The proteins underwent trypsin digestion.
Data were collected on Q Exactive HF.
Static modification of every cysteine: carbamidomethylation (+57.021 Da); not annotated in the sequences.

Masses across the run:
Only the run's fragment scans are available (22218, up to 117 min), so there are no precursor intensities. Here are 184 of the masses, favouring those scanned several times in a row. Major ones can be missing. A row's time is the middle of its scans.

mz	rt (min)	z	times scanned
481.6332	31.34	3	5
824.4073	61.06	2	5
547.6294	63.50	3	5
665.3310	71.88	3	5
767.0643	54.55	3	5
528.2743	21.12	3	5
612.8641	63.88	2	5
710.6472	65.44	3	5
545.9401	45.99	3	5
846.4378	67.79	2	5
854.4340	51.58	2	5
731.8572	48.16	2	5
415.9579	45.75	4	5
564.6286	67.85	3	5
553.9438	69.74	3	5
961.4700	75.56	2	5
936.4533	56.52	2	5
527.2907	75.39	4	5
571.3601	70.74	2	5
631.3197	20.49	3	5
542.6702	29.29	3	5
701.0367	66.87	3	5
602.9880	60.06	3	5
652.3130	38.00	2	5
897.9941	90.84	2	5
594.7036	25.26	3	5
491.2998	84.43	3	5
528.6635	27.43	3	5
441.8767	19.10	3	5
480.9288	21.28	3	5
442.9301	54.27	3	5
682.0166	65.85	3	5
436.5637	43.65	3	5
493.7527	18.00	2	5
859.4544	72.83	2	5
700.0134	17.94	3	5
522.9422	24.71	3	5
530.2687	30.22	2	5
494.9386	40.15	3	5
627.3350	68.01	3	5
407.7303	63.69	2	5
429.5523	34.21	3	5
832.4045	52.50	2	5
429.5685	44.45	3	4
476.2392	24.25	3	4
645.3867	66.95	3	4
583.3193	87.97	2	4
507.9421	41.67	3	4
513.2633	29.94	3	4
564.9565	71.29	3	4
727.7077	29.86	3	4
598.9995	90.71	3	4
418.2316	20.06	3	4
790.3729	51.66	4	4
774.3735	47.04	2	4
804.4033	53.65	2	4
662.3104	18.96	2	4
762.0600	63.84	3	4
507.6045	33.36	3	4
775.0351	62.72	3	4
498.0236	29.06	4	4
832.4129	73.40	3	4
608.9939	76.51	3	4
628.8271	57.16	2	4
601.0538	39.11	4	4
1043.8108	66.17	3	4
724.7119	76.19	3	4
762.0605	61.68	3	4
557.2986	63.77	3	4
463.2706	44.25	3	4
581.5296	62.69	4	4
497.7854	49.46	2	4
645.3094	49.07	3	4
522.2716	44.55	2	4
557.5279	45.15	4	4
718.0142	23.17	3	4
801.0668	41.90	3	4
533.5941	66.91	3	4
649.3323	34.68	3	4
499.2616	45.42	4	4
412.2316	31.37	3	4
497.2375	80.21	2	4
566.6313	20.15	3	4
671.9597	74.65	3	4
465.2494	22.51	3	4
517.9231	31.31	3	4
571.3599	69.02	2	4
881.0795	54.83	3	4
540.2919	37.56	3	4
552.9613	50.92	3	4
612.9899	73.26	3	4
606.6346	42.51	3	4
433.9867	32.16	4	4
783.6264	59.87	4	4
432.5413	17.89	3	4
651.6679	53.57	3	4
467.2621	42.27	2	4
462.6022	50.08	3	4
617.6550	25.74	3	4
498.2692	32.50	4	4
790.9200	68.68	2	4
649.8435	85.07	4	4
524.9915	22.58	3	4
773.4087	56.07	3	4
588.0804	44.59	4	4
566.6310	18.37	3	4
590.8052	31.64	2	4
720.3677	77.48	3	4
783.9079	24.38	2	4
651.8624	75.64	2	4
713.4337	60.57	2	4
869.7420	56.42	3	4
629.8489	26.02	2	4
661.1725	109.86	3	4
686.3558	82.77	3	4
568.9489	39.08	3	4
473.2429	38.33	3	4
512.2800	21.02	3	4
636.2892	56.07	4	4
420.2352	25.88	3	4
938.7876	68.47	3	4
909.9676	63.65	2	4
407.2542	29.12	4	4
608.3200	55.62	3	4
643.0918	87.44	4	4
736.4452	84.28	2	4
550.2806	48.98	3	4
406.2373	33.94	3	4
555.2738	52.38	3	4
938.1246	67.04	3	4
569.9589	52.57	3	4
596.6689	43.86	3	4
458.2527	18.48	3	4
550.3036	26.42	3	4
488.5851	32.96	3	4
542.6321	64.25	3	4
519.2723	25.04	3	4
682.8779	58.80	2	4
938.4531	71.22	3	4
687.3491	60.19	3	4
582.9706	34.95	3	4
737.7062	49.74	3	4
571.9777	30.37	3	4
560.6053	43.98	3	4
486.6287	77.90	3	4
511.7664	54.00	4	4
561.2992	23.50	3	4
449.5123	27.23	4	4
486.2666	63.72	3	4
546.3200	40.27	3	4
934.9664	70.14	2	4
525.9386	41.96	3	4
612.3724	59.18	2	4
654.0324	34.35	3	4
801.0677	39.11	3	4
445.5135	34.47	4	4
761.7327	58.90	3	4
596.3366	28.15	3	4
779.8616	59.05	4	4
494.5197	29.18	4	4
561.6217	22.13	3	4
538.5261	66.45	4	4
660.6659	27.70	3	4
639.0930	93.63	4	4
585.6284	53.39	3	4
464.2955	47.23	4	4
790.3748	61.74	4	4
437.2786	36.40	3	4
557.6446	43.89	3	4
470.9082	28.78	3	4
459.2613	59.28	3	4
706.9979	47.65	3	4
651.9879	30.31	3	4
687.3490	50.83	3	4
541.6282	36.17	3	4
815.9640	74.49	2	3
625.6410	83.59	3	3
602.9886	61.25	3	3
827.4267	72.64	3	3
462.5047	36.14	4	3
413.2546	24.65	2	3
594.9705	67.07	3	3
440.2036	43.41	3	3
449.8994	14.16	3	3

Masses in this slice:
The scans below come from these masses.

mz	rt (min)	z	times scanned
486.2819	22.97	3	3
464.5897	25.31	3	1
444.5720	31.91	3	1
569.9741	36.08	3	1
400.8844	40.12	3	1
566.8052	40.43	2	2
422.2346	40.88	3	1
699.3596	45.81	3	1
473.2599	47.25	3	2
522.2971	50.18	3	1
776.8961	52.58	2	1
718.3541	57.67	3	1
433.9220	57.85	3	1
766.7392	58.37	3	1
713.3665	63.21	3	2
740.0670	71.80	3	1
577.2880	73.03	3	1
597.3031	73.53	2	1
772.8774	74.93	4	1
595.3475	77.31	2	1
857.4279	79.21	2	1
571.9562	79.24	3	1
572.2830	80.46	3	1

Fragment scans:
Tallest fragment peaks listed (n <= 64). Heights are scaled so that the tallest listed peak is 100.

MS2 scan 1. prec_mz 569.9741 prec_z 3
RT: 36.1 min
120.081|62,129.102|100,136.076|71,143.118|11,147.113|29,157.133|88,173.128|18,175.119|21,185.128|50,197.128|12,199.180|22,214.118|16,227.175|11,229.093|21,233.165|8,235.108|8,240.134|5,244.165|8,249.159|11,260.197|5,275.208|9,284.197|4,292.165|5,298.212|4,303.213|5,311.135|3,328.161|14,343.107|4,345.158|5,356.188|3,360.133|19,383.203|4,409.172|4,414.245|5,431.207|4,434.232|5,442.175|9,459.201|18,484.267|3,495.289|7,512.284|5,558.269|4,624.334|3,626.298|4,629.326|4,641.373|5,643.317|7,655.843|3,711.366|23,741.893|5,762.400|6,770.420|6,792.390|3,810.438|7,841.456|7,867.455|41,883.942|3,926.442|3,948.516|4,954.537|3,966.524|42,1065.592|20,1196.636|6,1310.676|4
Annotated peaks:
* 147.113 = y1
* 275.208 = y2
* 495.289 = y4
* 624.334 = y5
* 711.366 = y6
* 356.188 = y6++
* 810.438 = y7
* 867.455 = y8
* 434.232 = y8++
* 966.524 = y9
* 1065.592 = y10
* 1196.636 = y11
* 1310.676 = y12
* 655.843 = y12++
* 762.400 = y14++
* 185.128 = b2
* 284.197 = b3
* 512.284 = b5
* 643.317 = b6
* 841.456 = b8
* 129.102 = y1-H2O
* 948.516 = y9-H2O
* 626.298 = b6-NH3
* 157.133 = a2
* 214.118 = int(VN)
* 229.093 = int(NN)
* 292.165 = int(YK)
* 328.161 = int(VNN)
* 345.158 = int(NMV)
* 360.133 = int(NNM)
* 459.201 = int(VNNM)
* 136.076 = Imm-Y
Peptide call: ALVNNMVVGVSEGYKK
Assignment confidence: confident

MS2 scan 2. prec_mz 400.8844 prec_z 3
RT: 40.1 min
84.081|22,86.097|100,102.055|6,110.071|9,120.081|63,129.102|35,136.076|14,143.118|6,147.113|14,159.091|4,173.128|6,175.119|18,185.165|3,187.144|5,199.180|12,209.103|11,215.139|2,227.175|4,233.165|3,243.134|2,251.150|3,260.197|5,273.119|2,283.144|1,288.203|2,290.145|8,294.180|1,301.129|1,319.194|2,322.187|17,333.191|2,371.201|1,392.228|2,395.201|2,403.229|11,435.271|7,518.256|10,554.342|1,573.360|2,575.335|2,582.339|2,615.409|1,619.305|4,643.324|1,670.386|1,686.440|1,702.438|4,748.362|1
Annotated peaks:
* 175.119 = y1
* 290.145 = y2
* 403.229 = y3
* 518.256 = y4
* 619.305 = y5
* 209.103 = b2
* 322.187 = b3
* 435.271 = b4
* 582.339 = b5
* 273.119 = y2-NH3
* 748.362 = y6-H2O
* 333.191 = b6-H2O++
* 554.342 = a5
* 199.180 = int(LL-CO)
* 227.175 = int(LL)
* 251.150 = int(HL)
* 86.097 = Imm-L/I
* 110.071 = Imm-H
* 120.081 = Imm-F
Peptide call: AHLLFTDLDR
Assignment confidence: confident

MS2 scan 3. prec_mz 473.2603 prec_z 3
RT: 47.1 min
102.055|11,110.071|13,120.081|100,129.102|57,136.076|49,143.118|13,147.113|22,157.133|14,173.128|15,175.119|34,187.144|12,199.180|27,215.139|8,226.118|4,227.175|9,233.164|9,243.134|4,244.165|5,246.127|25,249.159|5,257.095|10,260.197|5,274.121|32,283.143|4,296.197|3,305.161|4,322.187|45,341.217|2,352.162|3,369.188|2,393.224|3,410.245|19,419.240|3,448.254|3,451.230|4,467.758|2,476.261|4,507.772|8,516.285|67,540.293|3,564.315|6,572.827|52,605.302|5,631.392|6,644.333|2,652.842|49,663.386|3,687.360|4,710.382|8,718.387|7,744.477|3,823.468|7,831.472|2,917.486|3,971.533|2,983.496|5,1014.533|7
Annotated peaks:
* 175.119 = y1
* 322.187 = y2
* 451.230 = y3
* 226.118 = y3++
* 564.315 = y4
* 572.827 = y9++
* 652.842 = y10++
* 274.121 = b2
* 305.161 = y2-NH3
* 644.333 = y10-NH3++
* 246.127 = a2
* 199.180 = int(IL-CO)
* 215.139 = int(LQ[+0.9840]-CO)
* 227.175 = int(IL)
* 243.134 = int(LQ[+0.9840])
* 369.188 = int(PDR)
* 120.081 = Imm-F
Peptide call: LCVPDRILQ[+0.9840]FR
Assignment confidence: confident

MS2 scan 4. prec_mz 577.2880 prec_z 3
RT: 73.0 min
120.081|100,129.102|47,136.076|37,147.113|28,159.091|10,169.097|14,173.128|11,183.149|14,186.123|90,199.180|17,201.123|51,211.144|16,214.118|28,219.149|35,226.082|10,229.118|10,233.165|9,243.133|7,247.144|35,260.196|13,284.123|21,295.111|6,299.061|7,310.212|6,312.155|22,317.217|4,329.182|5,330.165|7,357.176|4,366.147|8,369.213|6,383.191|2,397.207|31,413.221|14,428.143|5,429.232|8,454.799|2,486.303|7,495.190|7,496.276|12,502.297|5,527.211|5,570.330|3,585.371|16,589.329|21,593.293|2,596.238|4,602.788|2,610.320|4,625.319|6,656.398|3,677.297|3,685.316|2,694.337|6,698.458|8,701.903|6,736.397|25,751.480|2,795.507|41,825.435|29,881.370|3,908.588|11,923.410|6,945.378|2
Annotated peaks:
* 147.113 = y1
* 260.196 = y2
* 317.217 = y3
* 502.297 = y5
* 589.329 = y6
* 736.397 = y7
* 295.111 = b2
* 366.147 = b3
* 495.190 = b4
* 596.238 = b5
* 881.370 = b8
* 129.102 = y1-H2O
* 677.297 = b6-H2O
* 312.155 = int(ETV-H2O)
* 330.165 = int(ETV)
* 120.081 = Imm-F
Peptide call: M[+15.9949]FAETVADIFSANGIK
Assignment confidence: confident

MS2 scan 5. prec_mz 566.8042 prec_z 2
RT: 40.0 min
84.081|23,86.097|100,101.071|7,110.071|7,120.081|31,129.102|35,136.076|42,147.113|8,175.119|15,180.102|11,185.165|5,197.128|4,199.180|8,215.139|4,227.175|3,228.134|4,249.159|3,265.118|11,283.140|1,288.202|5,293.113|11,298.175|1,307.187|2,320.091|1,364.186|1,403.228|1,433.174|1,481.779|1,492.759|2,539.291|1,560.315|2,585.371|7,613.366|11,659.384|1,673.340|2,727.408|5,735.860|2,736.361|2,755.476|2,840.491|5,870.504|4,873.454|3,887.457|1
Annotated peaks:
* 175.119 = y1
* 403.228 = y3
* 613.366 = y5
* 307.187 = y5++
* 727.408 = y6
* 840.491 = y7
* 293.113 = b2
* 265.118 = a2
* 199.180 = int(II-CO)
* 227.175 = int(II)
* 228.134 = int(IN)
* 86.097 = Imm-L/I
* 136.076 = Imm-Y
Peptide call: YEINPIIDR
Assignment confidence: confident

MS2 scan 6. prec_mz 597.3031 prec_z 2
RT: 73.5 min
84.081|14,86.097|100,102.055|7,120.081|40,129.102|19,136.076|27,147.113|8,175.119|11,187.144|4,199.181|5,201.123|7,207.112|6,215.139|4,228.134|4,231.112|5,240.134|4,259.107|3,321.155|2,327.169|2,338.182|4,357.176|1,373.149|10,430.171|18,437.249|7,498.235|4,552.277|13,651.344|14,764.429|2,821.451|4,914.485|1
Annotated peaks:
* 175.119 = y1
* 338.182 = y2
* 437.249 = y3
* 552.277 = y4
* 651.344 = y5
* 764.429 = y6
* 821.451 = y7
* 259.107 = b2
* 373.149 = b3
* 430.171 = b4
* 321.155 = y2-NH3
* 231.112 = a2
* 86.097 = Imm-L/I
* 120.081 = Imm-F
* 136.076 = Imm-Y
Peptide call: [-17.0265]-QFNGLVDVYR
Assignment confidence: confident

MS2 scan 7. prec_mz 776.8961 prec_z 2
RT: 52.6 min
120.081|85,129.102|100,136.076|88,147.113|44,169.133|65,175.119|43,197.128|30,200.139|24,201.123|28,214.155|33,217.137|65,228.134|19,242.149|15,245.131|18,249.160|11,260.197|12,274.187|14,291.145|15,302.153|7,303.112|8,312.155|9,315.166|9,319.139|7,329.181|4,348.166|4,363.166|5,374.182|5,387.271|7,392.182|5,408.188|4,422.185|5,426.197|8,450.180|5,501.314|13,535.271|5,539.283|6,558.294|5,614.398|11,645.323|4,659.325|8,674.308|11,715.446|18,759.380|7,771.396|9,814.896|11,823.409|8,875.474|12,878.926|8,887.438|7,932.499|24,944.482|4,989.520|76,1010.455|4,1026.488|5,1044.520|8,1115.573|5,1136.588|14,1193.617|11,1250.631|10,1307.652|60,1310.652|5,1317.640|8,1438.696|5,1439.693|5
Annotated peaks:
* 175.119 = y1
* 274.187 = y2
* 387.271 = y3
* 501.314 = y4
* 614.398 = y5
* 715.446 = y6
* 875.474 = y7
* 932.499 = y8
* 989.520 = y9
* 1136.588 = y10
* 1193.617 = y11
* 1250.631 = y12
* 1307.652 = y13
* 1438.696 = y14
* 245.131 = b2
* 302.153 = b3
* 645.323 = y13-H2O++
* 217.137 = a2
* 200.139 = int(IN-CO)
* 228.134 = int(IN)
* 303.112 = int(MGGG)
* 319.139 = int(GGGF)
* 329.181 = int(TIN)
* 120.081 = Imm-F
* 1439.693 = y14 isotope
Peptide call: IMGGGFGGCTINLVR at M+1
Assignment confidence: confident

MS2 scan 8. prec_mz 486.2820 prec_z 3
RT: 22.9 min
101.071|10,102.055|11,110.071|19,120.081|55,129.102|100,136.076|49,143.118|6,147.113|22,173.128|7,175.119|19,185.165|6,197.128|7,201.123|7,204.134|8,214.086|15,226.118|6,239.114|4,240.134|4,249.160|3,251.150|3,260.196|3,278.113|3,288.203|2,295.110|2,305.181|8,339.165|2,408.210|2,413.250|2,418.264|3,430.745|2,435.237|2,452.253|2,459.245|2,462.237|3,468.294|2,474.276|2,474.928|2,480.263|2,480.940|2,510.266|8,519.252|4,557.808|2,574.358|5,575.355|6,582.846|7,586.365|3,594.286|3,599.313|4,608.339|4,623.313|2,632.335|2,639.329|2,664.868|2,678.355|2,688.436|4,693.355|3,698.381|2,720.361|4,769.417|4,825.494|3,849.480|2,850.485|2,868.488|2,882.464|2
Annotated peaks:
* 147.113 = y1
* 204.134 = y2
* 305.181 = y3
* 418.264 = y4
* 574.358 = y6
* 849.480 = y8
* 557.808 = y10++
* 664.868 = y12++
* 129.102 = y1-H2O
* 201.123 = y4-NH3++
* 462.237 = b8-NH3++
* 101.071 = Imm-Q
* 110.071 = Imm-H
* 120.081 = Imm-F
* 850.485 = y8 isotope
Peptide call: KLTHQFQGVLTGK
Assignment confidence: confident

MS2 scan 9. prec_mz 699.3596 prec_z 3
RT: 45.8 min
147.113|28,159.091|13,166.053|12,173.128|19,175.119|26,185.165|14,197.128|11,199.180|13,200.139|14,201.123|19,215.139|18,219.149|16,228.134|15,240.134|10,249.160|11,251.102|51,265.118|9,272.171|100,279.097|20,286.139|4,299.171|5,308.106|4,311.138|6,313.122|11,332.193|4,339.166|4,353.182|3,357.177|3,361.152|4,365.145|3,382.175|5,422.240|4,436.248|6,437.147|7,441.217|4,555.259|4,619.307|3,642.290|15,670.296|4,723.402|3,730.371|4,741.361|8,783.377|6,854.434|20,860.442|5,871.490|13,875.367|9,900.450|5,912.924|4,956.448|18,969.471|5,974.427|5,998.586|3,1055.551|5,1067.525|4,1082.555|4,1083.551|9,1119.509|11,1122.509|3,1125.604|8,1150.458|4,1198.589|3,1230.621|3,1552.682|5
Annotated peaks:
* 147.113 = y1
* 332.193 = y3
* 871.490 = y8
* 436.248 = y8++
* 361.152 = b3
* 875.367 = b7
* 974.427 = b8
* 200.139 = y2-H2O
* 201.123 = y2-NH3
Peptide call: M[+15.9949]NVRDNEVFTPTDLINAK at M+3
Assignment confidence: tentative

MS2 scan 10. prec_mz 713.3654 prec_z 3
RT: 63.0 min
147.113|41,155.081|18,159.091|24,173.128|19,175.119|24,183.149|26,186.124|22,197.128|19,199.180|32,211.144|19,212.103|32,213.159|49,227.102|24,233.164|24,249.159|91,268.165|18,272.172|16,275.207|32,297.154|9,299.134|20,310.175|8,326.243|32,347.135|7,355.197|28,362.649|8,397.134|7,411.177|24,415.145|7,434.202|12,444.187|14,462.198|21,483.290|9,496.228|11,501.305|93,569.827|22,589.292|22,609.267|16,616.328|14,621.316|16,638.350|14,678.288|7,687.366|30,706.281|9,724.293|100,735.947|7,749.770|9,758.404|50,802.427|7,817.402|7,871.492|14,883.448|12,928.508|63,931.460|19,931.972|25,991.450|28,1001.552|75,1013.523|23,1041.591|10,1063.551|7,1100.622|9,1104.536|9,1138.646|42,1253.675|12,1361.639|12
Annotated peaks:
* 147.113 = y1
* 275.207 = y2
* 501.305 = y4
* 616.328 = y5
* 687.366 = y6
* 758.404 = y7
* 871.492 = y8
* 928.508 = y9
* 1041.591 = y10
* 1138.646 = y11
* 569.827 = y11++
* 1253.675 = y12
* 931.460 = y18++
* 621.316 = y18+++
* 483.290 = y4-H2O
* 817.402 = y15-NH3++
* 249.159 = a2
* 212.103 = int(PGG)
* 268.165 = int(PLG)
* 299.134 = int(PGGS)
* 355.197 = int(PEK)
* 462.198 = int(PGGSY)
* 609.267 = int(PGGSYF)
Peptide call: LYPGGSYFDPLGLAADPEKK
Assignment confidence: confident

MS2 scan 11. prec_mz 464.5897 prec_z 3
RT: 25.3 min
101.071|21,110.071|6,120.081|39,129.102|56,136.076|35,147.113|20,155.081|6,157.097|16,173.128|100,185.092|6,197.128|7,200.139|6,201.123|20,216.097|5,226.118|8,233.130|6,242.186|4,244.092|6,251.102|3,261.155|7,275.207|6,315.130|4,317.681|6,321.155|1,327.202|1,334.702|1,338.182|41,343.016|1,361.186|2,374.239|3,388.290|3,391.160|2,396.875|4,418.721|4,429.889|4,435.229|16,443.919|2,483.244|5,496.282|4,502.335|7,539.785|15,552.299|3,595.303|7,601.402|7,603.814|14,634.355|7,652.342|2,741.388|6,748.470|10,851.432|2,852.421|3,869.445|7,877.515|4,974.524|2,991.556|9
Annotated peaks:
* 147.113 = y1
* 275.207 = y2
* 388.290 = y3
* 502.335 = y4
* 601.402 = y5
* 748.470 = y6
* 877.515 = y7
* 991.556 = y8
* 496.282 = y8++
* 201.123 = b2
* 129.102 = y1-H2O
* 974.524 = y8-NH3
* 173.128 = a2
* 315.130 = int(AEN)
* 327.202 = int(VNL)
* 361.186 = int(FVN)
* 391.160 = int(NEF)
* 120.081 = Imm-F
Peptide call: TVAENEFVNLKK
Assignment confidence: confident

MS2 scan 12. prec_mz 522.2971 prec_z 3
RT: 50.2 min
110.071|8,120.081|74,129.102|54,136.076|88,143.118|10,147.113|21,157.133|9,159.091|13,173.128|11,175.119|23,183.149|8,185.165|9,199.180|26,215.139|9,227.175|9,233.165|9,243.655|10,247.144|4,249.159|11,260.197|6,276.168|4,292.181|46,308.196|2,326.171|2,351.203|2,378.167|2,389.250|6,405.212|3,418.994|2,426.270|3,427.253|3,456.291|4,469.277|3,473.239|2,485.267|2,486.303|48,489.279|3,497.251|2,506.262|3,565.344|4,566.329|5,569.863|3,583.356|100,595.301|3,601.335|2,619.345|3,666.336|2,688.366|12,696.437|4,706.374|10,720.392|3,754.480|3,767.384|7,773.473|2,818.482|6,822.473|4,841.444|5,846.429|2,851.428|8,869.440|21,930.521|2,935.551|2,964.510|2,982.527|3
Annotated peaks:
* 175.119 = y1
* 389.250 = y3
* 486.303 = y4
* 243.655 = y4++
* 583.356 = y5
* 292.181 = y5++
* 696.437 = y6
* 276.168 = b2
* 405.212 = b3
* 506.262 = b4
* 619.345 = b5
* 706.374 = b6
* 869.440 = b7
* 982.527 = b8
* 469.277 = y4-NH3
* 565.344 = y5-H2O
* 566.329 = y5-NH3
* 601.335 = b5-H2O
* 688.366 = b6-H2O
* 851.428 = b7-H2O
* 964.510 = b8-H2O
* 841.444 = a7
* 215.139 = int(TL)
* 308.196 = int(LPP)
* 378.167 = int(FET)
* 120.081 = Imm-F
* 136.076 = Imm-Y
Peptide call: KFETLSYLPPLTR
Assignment confidence: confident

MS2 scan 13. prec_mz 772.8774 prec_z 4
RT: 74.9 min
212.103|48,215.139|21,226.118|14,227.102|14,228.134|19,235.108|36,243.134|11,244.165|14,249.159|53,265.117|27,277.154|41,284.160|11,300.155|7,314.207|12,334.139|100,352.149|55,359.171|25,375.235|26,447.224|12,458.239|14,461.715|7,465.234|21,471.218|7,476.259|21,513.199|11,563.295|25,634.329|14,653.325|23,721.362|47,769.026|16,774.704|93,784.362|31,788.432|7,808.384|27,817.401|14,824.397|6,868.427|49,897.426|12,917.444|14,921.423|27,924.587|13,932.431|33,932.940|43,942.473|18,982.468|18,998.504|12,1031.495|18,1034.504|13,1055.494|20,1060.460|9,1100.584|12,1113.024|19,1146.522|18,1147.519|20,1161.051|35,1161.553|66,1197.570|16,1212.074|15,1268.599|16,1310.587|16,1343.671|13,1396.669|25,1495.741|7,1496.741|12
Annotated peaks:
* 375.235 = y3
* 653.325 = y5
* 784.362 = y6
* 921.423 = y7
* 1034.504 = y8
* 1197.570 = y9
* 1268.599 = y10
* 1396.669 = y11
* 1495.741 = y12
* 932.431 = y15++
* 1055.494 = y17++
* 1161.051 = y19++
* 352.149 = b3
* 465.234 = b4
* 808.384 = y13-NH3++
* 334.139 = b3-H2O
* 447.224 = b4-H2O
* 300.155 = int(TTP)
* 314.207 = int(LVT)
* 359.171 = int(PNF)
* 458.239 = int(PNFV)
* 932.940 = y15++ isotope
* 1161.553 = y19++ isotope
* 1496.741 = y12 isotope
Peptide call: STYLVTTPNFVACHVQAYLHMYDVTR at M+2
Assignment confidence: leaning
Runners-up: STYLVTTPN[+0.9840]FVACHVQAYLHMYDVTR at M+1 - doubtful
A deamidated peptide is hard to tell from a heavier isotope of the unmodified one.

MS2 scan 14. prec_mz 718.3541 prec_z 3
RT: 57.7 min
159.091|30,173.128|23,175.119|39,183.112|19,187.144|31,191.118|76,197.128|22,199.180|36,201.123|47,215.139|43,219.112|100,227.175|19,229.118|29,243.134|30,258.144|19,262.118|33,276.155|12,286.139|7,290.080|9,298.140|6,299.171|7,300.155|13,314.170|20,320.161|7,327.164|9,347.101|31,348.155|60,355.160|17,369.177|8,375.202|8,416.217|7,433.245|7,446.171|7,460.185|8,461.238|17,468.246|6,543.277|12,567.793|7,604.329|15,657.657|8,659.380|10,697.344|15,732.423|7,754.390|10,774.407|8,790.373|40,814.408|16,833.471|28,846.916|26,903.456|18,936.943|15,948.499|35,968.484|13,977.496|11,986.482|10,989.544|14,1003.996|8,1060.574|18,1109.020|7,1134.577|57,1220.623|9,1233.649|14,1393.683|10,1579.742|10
Annotated peaks:
* 276.155 = y2
* 604.329 = y5
* 732.423 = y6
* 833.471 = y7
* 948.499 = y8
* 1134.577 = y9
* 567.793 = y9++
* 1233.649 = y10
* 1393.683 = y11
* 697.344 = y11++
* 1579.742 = y13
* 790.373 = y13++
* 846.916 = y14++
* 903.456 = y15++
* 219.112 = b2
* 348.155 = b3
* 461.238 = b4
* 258.144 = y2-H2O
* 191.118 = a2
* 320.161 = a3
* 433.245 = a4
* 199.180 = int(LL-CO)
* 215.139 = int(EL-CO)
* 227.175 = int(LL)
* 243.134 = int(EL)
* 290.080 = int(EC)
* 300.155 = int(LGE)
* 314.170 = int(AEL)
* 347.101 = int(GEC)
* 446.171 = int(GECV)
* 460.185 = int(LGEC)
* 159.091 = Imm-W
Peptide call: FAELLGECVWDTKTNLEK
Assignment confidence: fairly confident

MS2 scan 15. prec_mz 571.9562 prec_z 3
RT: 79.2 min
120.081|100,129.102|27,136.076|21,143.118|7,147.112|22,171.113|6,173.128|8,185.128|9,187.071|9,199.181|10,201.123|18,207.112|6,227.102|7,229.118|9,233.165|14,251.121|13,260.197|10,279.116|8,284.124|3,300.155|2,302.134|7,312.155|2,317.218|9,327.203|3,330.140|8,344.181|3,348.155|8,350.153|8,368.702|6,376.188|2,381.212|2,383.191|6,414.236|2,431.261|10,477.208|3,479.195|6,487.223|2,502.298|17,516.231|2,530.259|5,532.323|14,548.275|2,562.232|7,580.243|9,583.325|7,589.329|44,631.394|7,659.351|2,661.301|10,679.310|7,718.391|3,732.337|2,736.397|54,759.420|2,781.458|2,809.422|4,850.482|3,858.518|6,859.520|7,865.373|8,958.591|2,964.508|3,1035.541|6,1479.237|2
Relative to scan 4, this peptide measures about 16.00 Da lighter. Recurring here: that scan's y1, y2, y3, y5, y6 and y7. Shifted by that mass: scan 4's b2 to 279.116, b3 to 350.153, b4 to 479.195, b5 to 580.243, b8 to 865.373.
Annotated peaks:
* 147.112 = y1
* 260.197 = y2
* 317.218 = y3
* 431.261 = y4
* 502.298 = y5
* 589.329 = y6
* 736.397 = y7
* 368.702 = y7++
* 964.508 = y9
* 1035.541 = y10
* 279.116 = b2
* 350.153 = b3
* 479.195 = b4
* 580.243 = b5
* 679.310 = b6
* 865.373 = b8
* 129.102 = y1-H2O
* 414.236 = y4-NH3
* 718.391 = y7-H2O
* 562.232 = b5-H2O
* 661.301 = b6-H2O
* 732.337 = b7-H2O
* 251.121 = a2
* 143.118 = int(VA-CO)
* 171.113 = int(VA)
* 173.128 = int(TV-CO)
* 187.071 = int(AD)
* 201.123 = int(TV)
* 229.118 = int(DI)
* 284.124 = int(AET-H2O)
* 300.155 = int(ADI)
* 302.134 = int(AET)
* 330.140 = int(SANG)
* 348.155 = int(FAE)
* 376.188 = int(DIF)
* 120.081 = Imm-F
Peptide call: MFAETVADIFSANGIK
Assignment confidence: confident

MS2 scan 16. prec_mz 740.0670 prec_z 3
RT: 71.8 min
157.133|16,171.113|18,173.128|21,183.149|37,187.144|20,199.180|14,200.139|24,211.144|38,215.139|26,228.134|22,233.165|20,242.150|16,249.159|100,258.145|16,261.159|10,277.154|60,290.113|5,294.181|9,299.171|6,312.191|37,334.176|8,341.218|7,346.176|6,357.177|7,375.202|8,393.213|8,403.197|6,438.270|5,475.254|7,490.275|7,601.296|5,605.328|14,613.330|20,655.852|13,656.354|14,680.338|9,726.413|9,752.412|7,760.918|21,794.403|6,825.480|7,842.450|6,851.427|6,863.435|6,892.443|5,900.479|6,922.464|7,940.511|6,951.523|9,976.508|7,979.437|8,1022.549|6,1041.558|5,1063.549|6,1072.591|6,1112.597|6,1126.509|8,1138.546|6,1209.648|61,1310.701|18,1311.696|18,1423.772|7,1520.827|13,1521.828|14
Annotated peaks:
* 613.330 = y5
* 726.413 = y6
* 825.480 = y7
* 940.511 = y8
* 1041.558 = y9
* 1112.597 = y10
* 1209.648 = y11
* 605.328 = y11++
* 1310.701 = y12
* 655.852 = y12++
* 1423.772 = y13
* 1520.827 = y14
* 760.918 = y14++
* 842.450 = y15++
* 277.154 = b2
* 794.403 = b7
* 752.412 = y14-NH3++
* 249.159 = a2
* 258.145 = int(LGS)
* 294.181 = int(PIT-H2O)
* 312.191 = int(PIT)
* 334.176 = int(YLG)
* 475.254 = int(YPIT)
* 656.354 = y12++ isotope
* 1311.696 = y12 isotope
* 1521.828 = y14 isotope
Peptide call: LYLGSYPITPATDVLHELSK at M+1
Assignment confidence: confident

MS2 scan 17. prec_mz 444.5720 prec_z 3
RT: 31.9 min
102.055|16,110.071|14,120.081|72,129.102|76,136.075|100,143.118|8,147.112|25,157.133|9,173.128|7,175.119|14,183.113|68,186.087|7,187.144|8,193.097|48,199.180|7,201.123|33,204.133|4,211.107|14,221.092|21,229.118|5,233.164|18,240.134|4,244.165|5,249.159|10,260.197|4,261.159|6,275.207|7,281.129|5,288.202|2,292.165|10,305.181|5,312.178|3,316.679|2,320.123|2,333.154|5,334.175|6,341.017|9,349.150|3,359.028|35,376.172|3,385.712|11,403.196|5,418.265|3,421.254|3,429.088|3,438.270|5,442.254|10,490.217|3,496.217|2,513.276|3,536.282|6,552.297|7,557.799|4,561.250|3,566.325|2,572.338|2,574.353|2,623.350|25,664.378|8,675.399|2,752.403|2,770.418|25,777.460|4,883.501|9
Annotated peaks:
* 147.112 = y1
* 275.207 = y2
* 438.270 = y3
* 566.325 = y4
* 623.350 = y5
* 312.178 = y5++
* 770.418 = y6
* 385.712 = y6++
* 883.501 = y7
* 442.254 = y7++
* 552.297 = y9++
* 229.118 = b2
* 129.102 = y1-H2O
* 211.107 = b2-H2O
* 102.055 = a1
* 201.123 = a2
* 186.087 = int(GQ)
* 193.097 = int(GY-CO)
* 221.092 = int(GY)
* 233.164 = int(LF-CO)
* 261.159 = int(LF)
* 292.165 = int(YK)
* 333.154 = int(FGQ)
* 334.175 = int(GYL)
* 349.150 = int(GQY)
* 496.217 = int(FGQY)
* 120.081 = Imm-F
* 136.075 = Imm-Y
Peptide call: EVGYLFGQYKK
Assignment confidence: confident
Probable co-eluting peptide: THHNAVSSYIKDVFR, 4+, precursor 444.23. Ions: y1 175.119, b3 376.172, y3 421.254, b4 490.217, y4 536.282, b5 561.250, y5 664.378, y6 777.460

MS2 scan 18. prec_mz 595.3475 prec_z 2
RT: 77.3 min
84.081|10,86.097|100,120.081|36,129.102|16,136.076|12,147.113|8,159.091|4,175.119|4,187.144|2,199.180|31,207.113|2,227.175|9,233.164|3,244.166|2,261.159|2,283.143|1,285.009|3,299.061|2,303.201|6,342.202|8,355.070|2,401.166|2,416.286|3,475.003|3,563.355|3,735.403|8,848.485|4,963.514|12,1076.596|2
Annotated peaks:
* 147.113 = y1
* 303.201 = y3
* 416.286 = y4
* 563.355 = y5
* 735.403 = y7
* 848.485 = y8
* 963.514 = y9
* 1076.596 = y10
* 227.175 = b2
* 342.202 = b3
* 129.102 = y1-H2O
* 199.180 = a2
* 233.164 = int(FI-CO)
* 261.159 = int(FI)
* 401.166 = int(DLGD)
* 84.081 = Imm-K-NH3
* 86.097 = Imm-L/I
* 120.081 = Imm-F
Peptide call: LLDLGDFIGVK
Assignment confidence: tentative
Runners-up: LLDIGDFIGVK - tentative
Leucine and isoleucine cannot be told apart here.

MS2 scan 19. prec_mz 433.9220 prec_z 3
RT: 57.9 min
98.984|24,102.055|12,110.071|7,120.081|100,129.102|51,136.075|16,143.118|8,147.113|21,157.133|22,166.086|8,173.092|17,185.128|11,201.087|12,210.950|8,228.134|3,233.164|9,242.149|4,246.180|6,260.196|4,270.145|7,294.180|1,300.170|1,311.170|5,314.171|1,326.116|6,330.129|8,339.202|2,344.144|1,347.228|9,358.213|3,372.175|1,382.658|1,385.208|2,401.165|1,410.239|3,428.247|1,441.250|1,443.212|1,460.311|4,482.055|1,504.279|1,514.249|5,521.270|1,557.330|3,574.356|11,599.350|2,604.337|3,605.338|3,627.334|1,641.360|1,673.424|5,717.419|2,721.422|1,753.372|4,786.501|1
Annotated peaks:
* 147.113 = y1
* 246.180 = y2
* 347.228 = y3
* 460.311 = y4
* 574.356 = y5
* 673.424 = y6
* 786.501 = y7
* 410.239 = y11+++
* 185.128 = b2
* 385.208 = b4
* 514.249 = b5
* 627.334 = b6
* 129.102 = y1-H2O
* 557.330 = y5-NH3
* 157.133 = a2
* 428.247 = p-NH3+++
* 314.171 = int(IAE)
* 330.129 = int(AEE)
* 372.175 = int(EEL)
* 443.212 = int(IAEE)
* 102.055 = Imm-E
Peptide call: AIAEELVNLTVK
Assignment confidence: confident

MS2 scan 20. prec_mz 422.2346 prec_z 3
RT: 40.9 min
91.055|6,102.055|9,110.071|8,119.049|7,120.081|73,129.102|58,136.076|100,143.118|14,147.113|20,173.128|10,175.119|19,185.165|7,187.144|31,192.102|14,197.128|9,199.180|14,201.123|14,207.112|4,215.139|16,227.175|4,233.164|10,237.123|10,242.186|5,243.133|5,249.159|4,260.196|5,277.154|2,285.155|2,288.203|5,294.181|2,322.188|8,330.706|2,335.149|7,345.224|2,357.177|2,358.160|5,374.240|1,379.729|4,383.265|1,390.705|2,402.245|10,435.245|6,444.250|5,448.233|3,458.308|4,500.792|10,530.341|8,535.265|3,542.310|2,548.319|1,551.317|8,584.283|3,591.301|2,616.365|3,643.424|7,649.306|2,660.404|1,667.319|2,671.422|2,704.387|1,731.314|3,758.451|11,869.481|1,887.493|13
Annotated peaks:
* 175.119 = y1
* 288.203 = y2
* 402.245 = y3
* 530.341 = y4
* 643.424 = y5
* 758.451 = y6
* 379.729 = y6++
* 887.493 = y7
* 444.250 = y7++
* 500.792 = y8++
* 551.317 = y9++
* 869.481 = y7-H2O
* 435.245 = y7-H2O++
* 542.310 = y9-H2O++
* 237.123 = a2
* 358.160 = int(LED)
* 102.055 = Imm-E
* 136.076 = Imm-Y
Peptide call: YTLEDLKNLR
Assignment confidence: confident

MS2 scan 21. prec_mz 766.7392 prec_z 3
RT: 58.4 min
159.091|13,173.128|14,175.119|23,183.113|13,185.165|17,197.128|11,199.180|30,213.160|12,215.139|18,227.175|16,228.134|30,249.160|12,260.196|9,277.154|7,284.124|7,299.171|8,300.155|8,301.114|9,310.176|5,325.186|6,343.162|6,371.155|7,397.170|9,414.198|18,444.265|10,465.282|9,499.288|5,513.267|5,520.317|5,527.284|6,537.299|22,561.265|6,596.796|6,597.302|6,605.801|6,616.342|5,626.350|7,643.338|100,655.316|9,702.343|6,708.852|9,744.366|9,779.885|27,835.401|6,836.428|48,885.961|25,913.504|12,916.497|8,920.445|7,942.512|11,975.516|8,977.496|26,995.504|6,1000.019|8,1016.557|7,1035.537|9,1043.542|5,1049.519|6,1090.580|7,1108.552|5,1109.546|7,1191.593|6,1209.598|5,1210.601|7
Annotated peaks:
* 175.119 = y1
* 444.265 = y7++
* 537.299 = y9++
* 643.338 = y11++
* 744.366 = y13++
* 779.885 = y14++
* 836.428 = y15++
* 885.961 = y16++
* 942.512 = y17++
* 1000.019 = y18++
* 1035.537 = y19++
* 228.134 = b2
* 299.171 = b3
* 414.198 = b4
* 527.284 = b5
* 626.350 = b6
* 397.170 = b4-NH3
* 995.504 = b10-NH3
* 499.288 = a5
* 185.165 = int(LV-CO)
* 213.160 = int(LV)
* 284.124 = int(PDA)
* 300.155 = int(ADL)
* 301.114 = int(NAD)
* 371.155 = int(ASDP)
Peptide call: LNADLVIASDPDADRLAIVCR at M+1
Assignment confidence: confident

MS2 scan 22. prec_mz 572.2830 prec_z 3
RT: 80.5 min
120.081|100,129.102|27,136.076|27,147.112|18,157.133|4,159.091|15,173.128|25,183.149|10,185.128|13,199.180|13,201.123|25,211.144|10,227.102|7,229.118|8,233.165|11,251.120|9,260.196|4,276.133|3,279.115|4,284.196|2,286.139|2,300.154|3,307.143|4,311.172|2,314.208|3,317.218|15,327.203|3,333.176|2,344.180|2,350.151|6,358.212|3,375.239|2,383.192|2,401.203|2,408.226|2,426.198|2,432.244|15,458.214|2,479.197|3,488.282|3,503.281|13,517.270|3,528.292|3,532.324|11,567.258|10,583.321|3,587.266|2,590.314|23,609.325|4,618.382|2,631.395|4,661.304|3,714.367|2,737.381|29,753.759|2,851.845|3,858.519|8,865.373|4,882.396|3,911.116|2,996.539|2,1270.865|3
Relative to scan 15, this peptide measures about 0.98 Da heavier. Shared peaks include scan 15's b2, b3, b4, b8, y1, y2 and y3. Moved by the same mass: that scan's y4 to 432.244, y5 to 503.281, y6 to 590.314, y7 to 737.381.
Annotated peaks:
* 147.112 = y1
* 260.196 = y2
* 317.218 = y3
* 432.244 = y4
* 503.281 = y5
* 590.314 = y6
* 737.381 = y7
* 279.115 = b2
* 350.151 = b3
* 479.197 = b4
* 865.373 = b8
* 129.102 = y1-H2O
* 661.304 = b6-H2O
* 251.120 = a2
* 173.128 = int(TV-CO)
* 201.123 = int(TV)
* 229.118 = int(DI)
* 286.139 = int(VAD)
* 300.154 = int(ADI)
* 401.203 = int(AETV)
* 120.081 = Imm-F
Peptide call: MFAETVADIFSAN[+0.9840]GIK
Assignment confidence: confident

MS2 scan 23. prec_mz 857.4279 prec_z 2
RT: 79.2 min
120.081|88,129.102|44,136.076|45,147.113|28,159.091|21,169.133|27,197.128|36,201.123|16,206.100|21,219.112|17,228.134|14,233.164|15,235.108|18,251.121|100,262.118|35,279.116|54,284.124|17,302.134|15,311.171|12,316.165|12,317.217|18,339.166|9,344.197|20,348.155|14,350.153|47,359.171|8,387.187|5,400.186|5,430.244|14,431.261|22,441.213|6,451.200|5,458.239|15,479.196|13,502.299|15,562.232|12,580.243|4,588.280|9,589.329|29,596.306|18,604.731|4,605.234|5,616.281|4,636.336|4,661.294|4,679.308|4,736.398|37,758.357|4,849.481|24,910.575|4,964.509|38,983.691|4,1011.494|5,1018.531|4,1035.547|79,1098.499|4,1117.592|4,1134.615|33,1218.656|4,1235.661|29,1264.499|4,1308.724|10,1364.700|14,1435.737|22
The same neutral mass as scan 15, in a different charge state and at about the same time. Recurring here: that scan's y1, y3, y4, y5, y6, y7, y9 and y10.
Annotated peaks:
* 147.113 = y1
* 317.217 = y3
* 431.261 = y4
* 502.299 = y5
* 589.329 = y6
* 736.398 = y7
* 849.481 = y8
* 964.509 = y9
* 1035.547 = y10
* 1134.615 = y11
* 1235.661 = y12
* 1364.700 = y13
* 1435.737 = y14
* 279.116 = b2
* 350.153 = b3
* 479.196 = b4
* 580.243 = b5
* 679.308 = b6
* 129.102 = y1-H2O
* 1117.592 = y11-NH3
* 562.232 = b5-H2O
* 661.294 = b6-H2O
* 251.121 = a2
* 451.200 = a4
* 201.123 = int(TV)
* 219.112 = int(FA)
* 235.108 = int(FS)
* 284.124 = int(AET-H2O)
* 302.134 = int(AET)
* 348.155 = int(FAE)
* 387.187 = int(TVAD)
* 120.081 = Imm-F
Peptide call: MFAETVADIFSANGIK
Assignment confidence: confident

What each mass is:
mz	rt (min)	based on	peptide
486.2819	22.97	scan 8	KLTHQFQGVLTGK
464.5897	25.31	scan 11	TVAENEFVNLKK
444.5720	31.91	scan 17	EVGYLFGQYKK
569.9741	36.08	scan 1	ALVNNMVVGVSEGYKK
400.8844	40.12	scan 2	AHLLFTDLDR
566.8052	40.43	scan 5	YEINPIIDR
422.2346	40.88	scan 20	YTLEDLKNLR
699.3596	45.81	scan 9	M[+15.9949]NVRDNEVFTPTDLINAK at M+3 (uncertain)
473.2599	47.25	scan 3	LCVPDRILQ[+0.9840]FR
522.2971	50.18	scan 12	KFETLSYLPPLTR
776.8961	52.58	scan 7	IMGGGFGGCTINLVR at M+1
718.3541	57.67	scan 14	FAELLGECVWDTKTNLEK
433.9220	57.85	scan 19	AIAEELVNLTVK
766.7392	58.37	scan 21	LNADLVIASDPDADRLAIVCR at M+1
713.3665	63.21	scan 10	LYPGGSYFDPLGLAADPEKK
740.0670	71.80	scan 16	LYLGSYPITPATDVLHELSK at M+1
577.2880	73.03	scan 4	M[+15.9949]FAETVADIFSANGIK
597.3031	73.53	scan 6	[-17.0265]-QFNGLVDVYR
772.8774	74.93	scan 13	STYLVTTPNFVACHVQAYLHMYDVTR at M+2 (uncertain)
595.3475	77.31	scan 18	LLDLGDFIGVK (I or L uncertain)
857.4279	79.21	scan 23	MFAETVADIFSANGIK
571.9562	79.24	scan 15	MFAETVADIFSANGIK
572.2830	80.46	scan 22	MFAETVADIFSAN[+0.9840]GIK